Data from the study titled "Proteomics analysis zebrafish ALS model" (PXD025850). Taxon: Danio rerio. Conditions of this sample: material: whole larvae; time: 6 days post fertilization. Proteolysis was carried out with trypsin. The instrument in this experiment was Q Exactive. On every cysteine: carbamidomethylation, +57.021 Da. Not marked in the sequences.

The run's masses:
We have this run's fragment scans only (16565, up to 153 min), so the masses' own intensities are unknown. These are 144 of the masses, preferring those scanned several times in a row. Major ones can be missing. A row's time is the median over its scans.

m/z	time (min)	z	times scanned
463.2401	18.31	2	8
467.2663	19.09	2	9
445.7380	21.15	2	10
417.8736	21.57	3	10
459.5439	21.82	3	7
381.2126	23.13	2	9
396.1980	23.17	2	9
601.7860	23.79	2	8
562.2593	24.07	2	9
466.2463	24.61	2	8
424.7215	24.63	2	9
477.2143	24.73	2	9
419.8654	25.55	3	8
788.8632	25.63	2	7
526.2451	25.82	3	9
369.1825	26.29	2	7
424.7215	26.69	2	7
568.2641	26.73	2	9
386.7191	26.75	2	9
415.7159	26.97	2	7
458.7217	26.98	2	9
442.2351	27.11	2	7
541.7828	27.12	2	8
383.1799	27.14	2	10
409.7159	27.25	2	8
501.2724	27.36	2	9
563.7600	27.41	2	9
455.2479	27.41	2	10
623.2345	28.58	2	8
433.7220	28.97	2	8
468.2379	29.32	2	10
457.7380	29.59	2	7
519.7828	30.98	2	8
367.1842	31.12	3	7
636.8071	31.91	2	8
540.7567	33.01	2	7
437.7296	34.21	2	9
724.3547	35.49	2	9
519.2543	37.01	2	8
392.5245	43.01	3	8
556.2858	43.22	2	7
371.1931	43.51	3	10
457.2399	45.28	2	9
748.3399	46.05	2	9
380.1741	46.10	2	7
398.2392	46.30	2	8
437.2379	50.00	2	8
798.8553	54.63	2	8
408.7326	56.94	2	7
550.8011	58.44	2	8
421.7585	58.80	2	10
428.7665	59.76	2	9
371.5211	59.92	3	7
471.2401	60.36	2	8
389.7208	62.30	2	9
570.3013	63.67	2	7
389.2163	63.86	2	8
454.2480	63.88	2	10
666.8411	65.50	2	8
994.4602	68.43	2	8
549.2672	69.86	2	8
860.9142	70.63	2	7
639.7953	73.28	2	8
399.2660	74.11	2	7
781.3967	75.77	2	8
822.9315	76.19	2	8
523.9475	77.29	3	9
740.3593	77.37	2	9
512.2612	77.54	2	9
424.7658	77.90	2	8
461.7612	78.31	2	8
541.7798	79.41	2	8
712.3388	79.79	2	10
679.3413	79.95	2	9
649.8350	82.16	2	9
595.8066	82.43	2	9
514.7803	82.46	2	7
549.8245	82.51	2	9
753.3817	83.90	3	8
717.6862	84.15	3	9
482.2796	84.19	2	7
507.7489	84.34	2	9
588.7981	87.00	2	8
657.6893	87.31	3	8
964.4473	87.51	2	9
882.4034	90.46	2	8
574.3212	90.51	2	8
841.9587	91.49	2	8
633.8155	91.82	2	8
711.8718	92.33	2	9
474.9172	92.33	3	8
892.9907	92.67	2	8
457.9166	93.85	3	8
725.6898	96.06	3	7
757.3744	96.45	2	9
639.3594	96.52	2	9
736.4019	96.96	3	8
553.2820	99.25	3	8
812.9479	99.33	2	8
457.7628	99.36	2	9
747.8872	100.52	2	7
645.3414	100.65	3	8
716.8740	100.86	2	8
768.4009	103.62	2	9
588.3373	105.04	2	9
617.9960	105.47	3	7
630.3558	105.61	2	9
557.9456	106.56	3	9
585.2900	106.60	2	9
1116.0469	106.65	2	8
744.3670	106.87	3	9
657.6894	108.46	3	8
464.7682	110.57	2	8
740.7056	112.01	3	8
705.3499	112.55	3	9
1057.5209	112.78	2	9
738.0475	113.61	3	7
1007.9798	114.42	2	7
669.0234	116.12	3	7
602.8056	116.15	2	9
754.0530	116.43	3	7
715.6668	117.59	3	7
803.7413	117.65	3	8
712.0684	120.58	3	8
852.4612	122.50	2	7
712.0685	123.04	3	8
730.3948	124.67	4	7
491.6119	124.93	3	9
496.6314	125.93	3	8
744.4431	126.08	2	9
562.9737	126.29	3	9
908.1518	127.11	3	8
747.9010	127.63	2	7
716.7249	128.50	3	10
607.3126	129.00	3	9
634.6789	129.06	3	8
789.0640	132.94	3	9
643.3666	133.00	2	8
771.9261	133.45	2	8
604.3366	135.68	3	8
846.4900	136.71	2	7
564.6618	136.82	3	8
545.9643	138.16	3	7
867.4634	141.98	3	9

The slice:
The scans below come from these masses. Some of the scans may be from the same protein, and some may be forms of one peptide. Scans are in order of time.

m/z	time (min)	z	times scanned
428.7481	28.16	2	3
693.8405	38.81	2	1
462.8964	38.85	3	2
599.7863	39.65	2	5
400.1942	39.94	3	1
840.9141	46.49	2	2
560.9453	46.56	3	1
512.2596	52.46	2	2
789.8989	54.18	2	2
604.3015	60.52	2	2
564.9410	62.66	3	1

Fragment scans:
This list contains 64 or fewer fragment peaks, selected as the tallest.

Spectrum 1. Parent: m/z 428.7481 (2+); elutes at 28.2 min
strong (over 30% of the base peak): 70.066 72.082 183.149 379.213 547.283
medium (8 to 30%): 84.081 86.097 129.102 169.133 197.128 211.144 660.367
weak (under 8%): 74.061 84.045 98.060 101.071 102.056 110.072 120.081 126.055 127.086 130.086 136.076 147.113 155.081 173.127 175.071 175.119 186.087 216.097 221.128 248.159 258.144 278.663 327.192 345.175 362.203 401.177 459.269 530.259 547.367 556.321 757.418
Ion assignments: y1 +K at 147.113; y2 +T at 248.159; y3 +N at 362.203; y5 +GQ at 547.283; y6 +I at 660.367; y7 +P at 757.418; y7(2+) at 379.213; b2 +VP at 197.128; y1-18 at 129.102; y1-17 at 130.086; y3-17 at 345.175; y5-17 at 530.259; a2 at 169.133; internal PI-28 at 183.149; internal GQ at 186.087; internal PI at 211.144; internal NT at 216.097; internal GQNT at 401.177; imm P at 70.066; imm V at 72.082; imm T at 74.061; imm Q-17 at 84.045; imm K-17 at 84.081; imm L/I at 86.097; imm Q at 101.071
Ranking:
1. VPIGQNTK | firm, 99%
Protein: Titin isoform X4 (ttn.1, A0AC58GHI6)

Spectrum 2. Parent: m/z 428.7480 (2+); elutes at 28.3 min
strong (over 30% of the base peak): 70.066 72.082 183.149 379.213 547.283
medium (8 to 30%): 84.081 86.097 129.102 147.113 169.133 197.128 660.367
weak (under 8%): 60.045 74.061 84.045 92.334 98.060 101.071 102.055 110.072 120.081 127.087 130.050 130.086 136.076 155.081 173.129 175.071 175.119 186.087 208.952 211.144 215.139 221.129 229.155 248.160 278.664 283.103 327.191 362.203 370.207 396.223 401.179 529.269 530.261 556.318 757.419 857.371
The same precursor as scan 1 and at about the same time. Recurring here: scan 1's b2, y1, y2, y3, y5, y6, y7 and y7(2+).
Ion assignments: y1 +K at 147.113; y2 +T at 248.160; y3 +N at 362.203; y5 +GQ at 547.283; y6 +I at 660.367; y7 +P at 757.419; y7(2+) at 379.213; b2 +VP at 197.128; y1-18 at 129.102; y1-17 at 130.086; y5-18 at 529.269; y5-17 at 530.261; y7-18(2+) at 370.207; a2 at 169.133; internal PI-28 at 183.149; internal GQ at 186.087; internal PI at 211.144; internal PIGQ at 396.223; internal GQNT at 401.179; imm P at 70.066; imm V at 72.082; imm T at 74.061; imm Q-17 at 84.045; imm K-17 at 84.081; imm L/I at 86.097; imm Q at 101.071
Ranking:
1. VPIGQNTK | firm, 99%
Protein: Titin isoform X4 (ttn.1, A0AC58GHI6)

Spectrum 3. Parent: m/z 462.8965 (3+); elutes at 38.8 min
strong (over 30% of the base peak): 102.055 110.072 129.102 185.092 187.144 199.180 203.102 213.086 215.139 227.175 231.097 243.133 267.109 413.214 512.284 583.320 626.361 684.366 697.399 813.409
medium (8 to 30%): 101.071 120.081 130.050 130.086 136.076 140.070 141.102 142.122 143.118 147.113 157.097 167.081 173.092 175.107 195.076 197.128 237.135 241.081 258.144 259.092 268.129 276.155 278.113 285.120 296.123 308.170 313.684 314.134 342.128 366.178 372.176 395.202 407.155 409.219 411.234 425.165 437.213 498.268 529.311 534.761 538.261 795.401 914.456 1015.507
Ion assignments: y1 +K at 147.113; y2 +E at 276.155; y3 +H at 413.214; y4 +V at 512.284; y5 +A at 583.320; y6 +T at 684.366; y7 +E at 813.409; y8 +T at 914.456; y9 +T at 1015.507; b2 +IE at 243.133; b3 +E at 372.176; y1-18 at 129.102; y1-17 at 130.086; y2-18 at 258.144; y3-18 at 395.202; y7-18 at 795.401; a2 at 215.139; internal AVH at 308.170; internal VHE at 366.178; internal TAVH at 409.219; internal AVHE at 437.213; imm E at 102.055; imm H at 110.072
Ranking:
1. IEETTETAVHEK | firm, 99%
Protein: Titin isoform X4 (ttn.1, A0AC58GHI6)

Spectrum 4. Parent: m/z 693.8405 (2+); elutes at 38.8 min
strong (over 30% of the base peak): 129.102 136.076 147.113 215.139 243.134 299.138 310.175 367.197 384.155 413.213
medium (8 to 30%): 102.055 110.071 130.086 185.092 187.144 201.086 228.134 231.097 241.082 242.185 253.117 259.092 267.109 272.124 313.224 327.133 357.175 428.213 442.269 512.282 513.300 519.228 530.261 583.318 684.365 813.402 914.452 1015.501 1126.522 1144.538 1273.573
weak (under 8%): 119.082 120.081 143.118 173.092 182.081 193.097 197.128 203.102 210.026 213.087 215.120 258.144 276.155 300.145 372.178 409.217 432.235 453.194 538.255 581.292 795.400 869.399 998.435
Same neutral mass as scan 3, at another charge and at about the same time. The peaks in common include scan 3's y2, y3, y4, y5, y6, y7, y8 and y9.
Ion assignments: y1 +K at 147.113; y2 +E at 276.155; y3 +H at 413.213; y4 +V at 512.282; y5 +A at 583.318; y6 +T at 684.365; y7 +E at 813.402; y8 +T at 914.452; y9 +T at 1015.501; y10 +E at 1144.538; y11 +E at 1273.573; b2 +IE at 243.134; b3 +E at 372.178; y1-18 at 129.102; y1-17 at 130.086; y2-18 at 258.144; y7-18 at 795.400; y10-18 at 1126.522; a2 at 215.139; internal TAVH at 409.217; imm E at 102.055; imm H at 110.071
Ranking:
1. IEETTETAVHEK | firm, 99%
Protein: Titin isoform X4 (ttn.1, A0AC58GHI6)

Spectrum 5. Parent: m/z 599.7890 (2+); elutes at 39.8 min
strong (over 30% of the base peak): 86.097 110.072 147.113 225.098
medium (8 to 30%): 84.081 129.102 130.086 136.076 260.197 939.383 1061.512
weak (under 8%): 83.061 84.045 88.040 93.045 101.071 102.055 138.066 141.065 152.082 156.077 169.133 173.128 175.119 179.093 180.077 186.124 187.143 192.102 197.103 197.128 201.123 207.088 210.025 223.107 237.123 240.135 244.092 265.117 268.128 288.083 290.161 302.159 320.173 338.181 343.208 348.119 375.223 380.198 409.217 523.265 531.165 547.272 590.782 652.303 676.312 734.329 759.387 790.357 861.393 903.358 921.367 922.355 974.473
Ion assignments: y1 +K at 147.113; y2 +I at 260.197; y3 +D at 375.223; y5 +GD at 547.272; y6 +E at 676.312; y7 +N at 790.357; y8 +A at 861.393; y9 +I at 974.473; y10 +S at 1061.512; b2 +HS at 225.098; b3 +I at 338.181; b4 +A at 409.217; b5 +N at 523.265; b6 +E at 652.303; b9 +GDD at 939.383; y1-18 at 129.102; y1-17 at 130.086; b2-18 at 207.088; b3-18 at 320.173; b9-18 at 921.367; b9-17 at 922.355; a2 at 197.103; precursor-18(2+) at 590.782; internal SI-28 at 173.128; internal SI at 201.123; internal NE at 244.092; internal GDD at 288.083; imm E-18 at 84.045; imm K-17 at 84.081; imm L/I at 86.097; imm D at 88.040; imm E at 102.055; imm H at 110.072
Ranking:
1. HSIANEGDDIK | firm, 99%
Protein: Titin isoform X4 (ttn.1, A0AC58GHI6)

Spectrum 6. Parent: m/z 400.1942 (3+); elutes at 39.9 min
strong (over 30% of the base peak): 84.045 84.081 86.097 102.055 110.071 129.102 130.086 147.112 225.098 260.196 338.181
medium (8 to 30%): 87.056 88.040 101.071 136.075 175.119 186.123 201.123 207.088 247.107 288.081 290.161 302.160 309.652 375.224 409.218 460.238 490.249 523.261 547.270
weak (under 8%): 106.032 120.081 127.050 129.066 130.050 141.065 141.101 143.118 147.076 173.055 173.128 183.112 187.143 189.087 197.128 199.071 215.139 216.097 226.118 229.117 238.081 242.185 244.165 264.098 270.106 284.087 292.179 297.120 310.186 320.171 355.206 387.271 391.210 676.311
Same neutral mass as scan 5, at another charge and at about the same time. Recurring here: scan 5's b3, b4, b5, y1, y2, y3, y5 and y6.
Ion assignments: y1 +K at 147.112; y2 +I at 260.196; y3 +D at 375.224; y4 +D at 490.249; y5 +G at 547.270; y6 +E at 676.311; b2 +HS at 225.098; b3 +I at 338.181; b4 +A at 409.218; b5 +N at 523.261; y1-18 at 129.102; y1-17 at 130.086; y2-18 at 242.185; b2-18 at 207.088; b3-18 at 320.171; b4-18 at 391.210; a3 at 310.186; internal GD at 173.055; internal SI-28 at 173.128; internal SI-18 at 183.112; internal SI at 201.123; internal DI at 229.117; internal GDD at 288.081; imm E-18 at 84.045; imm K-17 at 84.081; imm L/I at 86.097; imm N at 87.056; imm D at 88.040; imm E at 102.055; imm H at 110.071
Ranking:
1. HSIANEGDDIK | firm, 99%
Protein: Titin isoform X4 (ttn.1, A0AC58GHI6)

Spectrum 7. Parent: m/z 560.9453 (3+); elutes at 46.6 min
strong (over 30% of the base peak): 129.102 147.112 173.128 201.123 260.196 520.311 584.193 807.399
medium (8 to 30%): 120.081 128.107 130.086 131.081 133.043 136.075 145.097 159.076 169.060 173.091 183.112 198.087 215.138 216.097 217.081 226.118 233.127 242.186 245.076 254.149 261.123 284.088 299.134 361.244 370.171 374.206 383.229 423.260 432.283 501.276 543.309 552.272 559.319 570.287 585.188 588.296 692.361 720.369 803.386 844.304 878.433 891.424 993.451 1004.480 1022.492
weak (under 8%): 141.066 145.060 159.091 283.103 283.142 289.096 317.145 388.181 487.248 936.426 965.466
Ion assignments: y1 +K at 147.112; y2 +L at 260.196; y3 +T at 361.244; y4 +A at 432.283; y6 +CQ at 720.369; y7 +S at 807.399; y8 +A at 878.433; y9 +S at 965.466; y10 +G at 1022.492; b2 +VT at 201.123; b5 +ATN at 487.248; b6 +T at 588.296; b9 +AGS at 803.386; y1-18 at 129.102; y1-17 at 130.086; y2-18 at 242.186; y5-17 at 543.309; y10-18 at 1004.480; b2-18 at 183.112; b3-18 at 254.149; b6-18 at 570.287; a2 at 173.128; internal AGS-18 at 198.087; internal AGS at 216.097; internal TNT-18 at 299.134; internal TNT at 317.145; internal TATN at 388.181; imm C(cam) at 133.043
Ranking:
1. VTATNTAGSASCQATLK | firm, 99%
Protein: Titin isoform X4 (ttn.1, A0AC58GHI6)

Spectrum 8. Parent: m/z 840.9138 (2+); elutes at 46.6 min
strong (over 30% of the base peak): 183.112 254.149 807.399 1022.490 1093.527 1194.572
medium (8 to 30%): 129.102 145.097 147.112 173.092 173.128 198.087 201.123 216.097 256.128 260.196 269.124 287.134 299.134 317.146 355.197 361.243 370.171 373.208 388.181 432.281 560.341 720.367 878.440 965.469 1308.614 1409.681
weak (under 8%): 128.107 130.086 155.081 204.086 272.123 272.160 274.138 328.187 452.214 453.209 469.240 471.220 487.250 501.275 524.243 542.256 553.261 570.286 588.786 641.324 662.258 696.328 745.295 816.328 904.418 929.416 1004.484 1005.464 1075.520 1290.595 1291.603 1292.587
The same neutral mass as scan 7, at another charge and at about the same time. The peaks in common include scan 7's y2, y3, y4, y6, y7, y8, y9 and y10.
Ion assignments: y1 +K at 147.112; y2 +L at 260.196; y3 +T at 361.243; y4 +A at 432.281; y5 +Q at 560.341; y6 +C at 720.367; y7 +S at 807.399; y8 +A at 878.440; y9 +S at 965.469; y10 +G at 1022.490; y11 +A at 1093.527; y12 +T at 1194.572; y13 +N at 1308.614; b2 +VT at 201.123; b3 +A at 272.160; b4 +T at 373.208; b5 +N at 487.250; y1-18 at 129.102; y1-17 at 130.086; y10-18 at 1004.484; y10-17 at 1005.464; y11-18 at 1075.520; y12-18(2+) at 588.786; y13-18 at 1290.595; y14-18(2+) at 696.328; b2-18 at 183.112; b3-18 at 254.149; b4-18 at 355.197; b5-18 at 469.240; b6-18 at 570.286; b7-18 at 641.324; a2 at 173.128; internal TA-28 at 145.097; internal TA-18 at 155.081; internal TA at 173.092; internal TN-18 at 198.087; internal TN at 216.097; internal TAT-18 at 256.128; internal ATN-18 at 269.124; internal TAT at 274.138; internal ATN at 287.134; internal TNT-18 at 299.134; internal TNT at 317.146; internal TATN at 388.181; y13-18 M+1 at 1291.603
Ranking:
1. VTATNTAGSASCQATLK | firm, 99%
Protein: Titin isoform X4 (ttn.1, A0AC58GHI6)

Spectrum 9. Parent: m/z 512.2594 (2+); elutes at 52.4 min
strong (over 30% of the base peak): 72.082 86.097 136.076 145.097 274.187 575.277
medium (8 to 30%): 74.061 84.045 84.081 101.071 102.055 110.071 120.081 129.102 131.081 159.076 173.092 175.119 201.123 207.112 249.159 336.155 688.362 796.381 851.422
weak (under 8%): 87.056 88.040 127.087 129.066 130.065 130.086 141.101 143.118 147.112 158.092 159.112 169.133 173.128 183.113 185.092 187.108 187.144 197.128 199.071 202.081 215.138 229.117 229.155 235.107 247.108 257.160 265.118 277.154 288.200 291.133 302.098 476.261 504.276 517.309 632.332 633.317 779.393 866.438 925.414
Ion assignments: y1 +R at 175.119; y2 +V at 274.187; y5 +GED at 575.277; y6 +I at 688.362; y7 +Y at 851.422; b2 +TA at 173.092; b3 +Y at 336.155; y1-17 at 158.092; y2-17 at 257.160; a1 at 74.061; a2 at 145.097; internal AY-28 at 207.112; internal AY at 235.107; internal YI-28 at 249.159; internal YI at 277.154; internal GED at 302.098; imm V at 72.082; imm E-18 at 84.045; imm L/I at 86.097; imm D at 88.040; imm E at 102.055; imm Y at 136.076
Ranking:
1. TAYIGEDVR | firm, 99%
Protein: Titin isoform X4 (ttn.1, A0AC58GHI6)

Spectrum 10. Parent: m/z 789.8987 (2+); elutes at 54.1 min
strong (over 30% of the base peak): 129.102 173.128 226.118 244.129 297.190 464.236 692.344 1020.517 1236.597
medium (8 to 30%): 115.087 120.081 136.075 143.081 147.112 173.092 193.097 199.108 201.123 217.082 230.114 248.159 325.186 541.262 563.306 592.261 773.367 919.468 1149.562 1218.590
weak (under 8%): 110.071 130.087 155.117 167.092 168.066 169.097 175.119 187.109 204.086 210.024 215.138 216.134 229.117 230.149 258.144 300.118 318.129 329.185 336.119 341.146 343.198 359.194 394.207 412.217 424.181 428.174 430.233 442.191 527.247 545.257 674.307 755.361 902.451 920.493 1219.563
Ion assignments: y1 +K at 147.112; y2 +T at 248.159; y4 +SE at 464.236; y5 +V at 563.306; y6 +E at 692.344; y8 +QV at 919.468; y9 +T at 1020.517; y10 +E at 1149.562; y11 +S at 1236.597; b2 +AA at 143.081; b3 +T at 244.129; b4 +V at 343.198; b5 +S at 430.233; y1-18 at 129.102; y1-17 at 130.087; y2-18 at 230.149; y3-18 at 359.194; y8-17 at 902.451; y11-18 at 1218.590; y11-17 at 1219.563; b3-18 at 226.118; b4-18 at 325.186; b5-18 at 412.217; b6-18 at 541.262; a2 at 115.087; a3 at 216.134; internal VS-18 at 169.097; internal AT at 173.092; internal TV-28 at 173.128; internal VS at 187.109; internal TV at 201.123; internal SE at 217.082; internal VE at 229.117; internal TQ at 230.114; internal SET-18 at 300.118; internal SET at 318.129; internal TQV at 329.185
Ranking:
1. AATVSETQVEVSETK | firm, 99%
Protein: Titin isoform X4 (ttn.1, A0AC58GHI6)

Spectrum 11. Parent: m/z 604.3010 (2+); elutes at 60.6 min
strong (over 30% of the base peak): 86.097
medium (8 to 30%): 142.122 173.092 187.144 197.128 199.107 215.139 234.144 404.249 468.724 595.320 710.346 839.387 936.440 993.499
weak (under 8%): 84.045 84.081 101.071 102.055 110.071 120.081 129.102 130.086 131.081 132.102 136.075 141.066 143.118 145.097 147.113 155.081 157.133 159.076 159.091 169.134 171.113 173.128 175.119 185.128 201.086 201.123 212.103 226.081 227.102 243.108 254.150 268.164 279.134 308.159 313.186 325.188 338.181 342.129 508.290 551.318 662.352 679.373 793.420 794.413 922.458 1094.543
Ion assignments: y1 +R at 175.119; y2 +Y at 338.181; y4 +GI at 508.290; y5 +S at 595.320; y6 +D at 710.346; y7 +E at 839.387; y8 +P at 936.440; y8(2+) at 468.724; b2 +GT at 159.076; b2-18 at 141.066; b3-18 at 254.150; a2 at 131.081; internal GI-28 at 143.118; internal GI at 171.113; internal PE-28 at 199.107; internal PE at 227.102; internal PED at 342.129; imm E-18 at 84.045; imm L/I at 86.097; imm E at 102.055; imm Y at 136.075
Ranking:
1. GTLPEDSGIYR | firm, 99%
Protein: Titin isoform X4 (ttn.1, A0AC58GHI6)
Another precursor seems to contribute: ITAENQFGISK, 2+, precursor 604.32. Ions: y1 at 147.113; b2 at 215.139; y2 at 234.144; y4 at 404.249; y5 at 551.318; y6 at 679.373; y7 at 793.420; y8 at 922.458; y9 at 993.499; y10 at 1094.543

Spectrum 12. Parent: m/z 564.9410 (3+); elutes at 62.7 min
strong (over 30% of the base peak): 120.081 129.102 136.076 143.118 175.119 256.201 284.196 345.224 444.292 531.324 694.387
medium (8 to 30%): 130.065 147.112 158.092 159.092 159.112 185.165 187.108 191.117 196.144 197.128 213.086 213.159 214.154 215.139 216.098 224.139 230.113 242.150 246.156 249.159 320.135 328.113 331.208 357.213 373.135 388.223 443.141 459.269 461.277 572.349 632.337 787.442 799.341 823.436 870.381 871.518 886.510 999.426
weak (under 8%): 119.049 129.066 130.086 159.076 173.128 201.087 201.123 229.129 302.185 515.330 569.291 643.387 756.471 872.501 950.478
Ion assignments: y1 +R at 175.119; y2 +A at 246.156; y3 +V at 345.224; y4 +V at 444.292; y5 +S at 531.324; y6 +Y at 694.387; y7 +E at 823.436; b3 +KLD at 357.213; b5 +PD at 569.291; b7 +DD at 799.341; b8 +A at 870.381; b9 +E at 999.426; y1-17 at 158.092; y2-17 at 229.129; internal DPD at 328.113; internal DPDD at 443.141; imm Y at 136.076
Ranking:
1. KLDPDDDAEYSVVAR | firm, 99%
Protein: Titin isoform X4 (ttn.1, A0AC58GHI6)

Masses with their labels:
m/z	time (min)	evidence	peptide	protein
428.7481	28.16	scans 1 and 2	VPIGQNTK	ttn.1
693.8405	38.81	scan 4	IEETTETAVHEK	ttn.1
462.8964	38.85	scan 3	IEETTETAVHEK	ttn.1
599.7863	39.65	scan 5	HSIANEGDDIK	ttn.1
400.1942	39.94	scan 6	HSIANEGDDIK	ttn.1
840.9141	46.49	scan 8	VTATNTAGSASCQATLK	ttn.1
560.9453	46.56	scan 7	VTATNTAGSASCQATLK	ttn.1
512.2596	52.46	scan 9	TAYIGEDVR	ttn.1
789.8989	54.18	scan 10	AATVSETQVEVSETK	ttn.1
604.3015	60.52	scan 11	GTLPEDSGIYR	ttn.1
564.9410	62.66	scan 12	KLDPDDDAEYSVVAR	ttn.1

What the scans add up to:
- Scans 1, 2, 3, 4, 5, 6, 7, 8, 9, 10, 11 and 12: 8 peptides of Titin isoform X4 (ttn.1, A0AC58GHI6). These scans cover residues 25880-25890, 26004-26012, 26058-26072, 26159-26186, 26661-26668, 26777-26791 and 26795-26806 of its 27519 residues.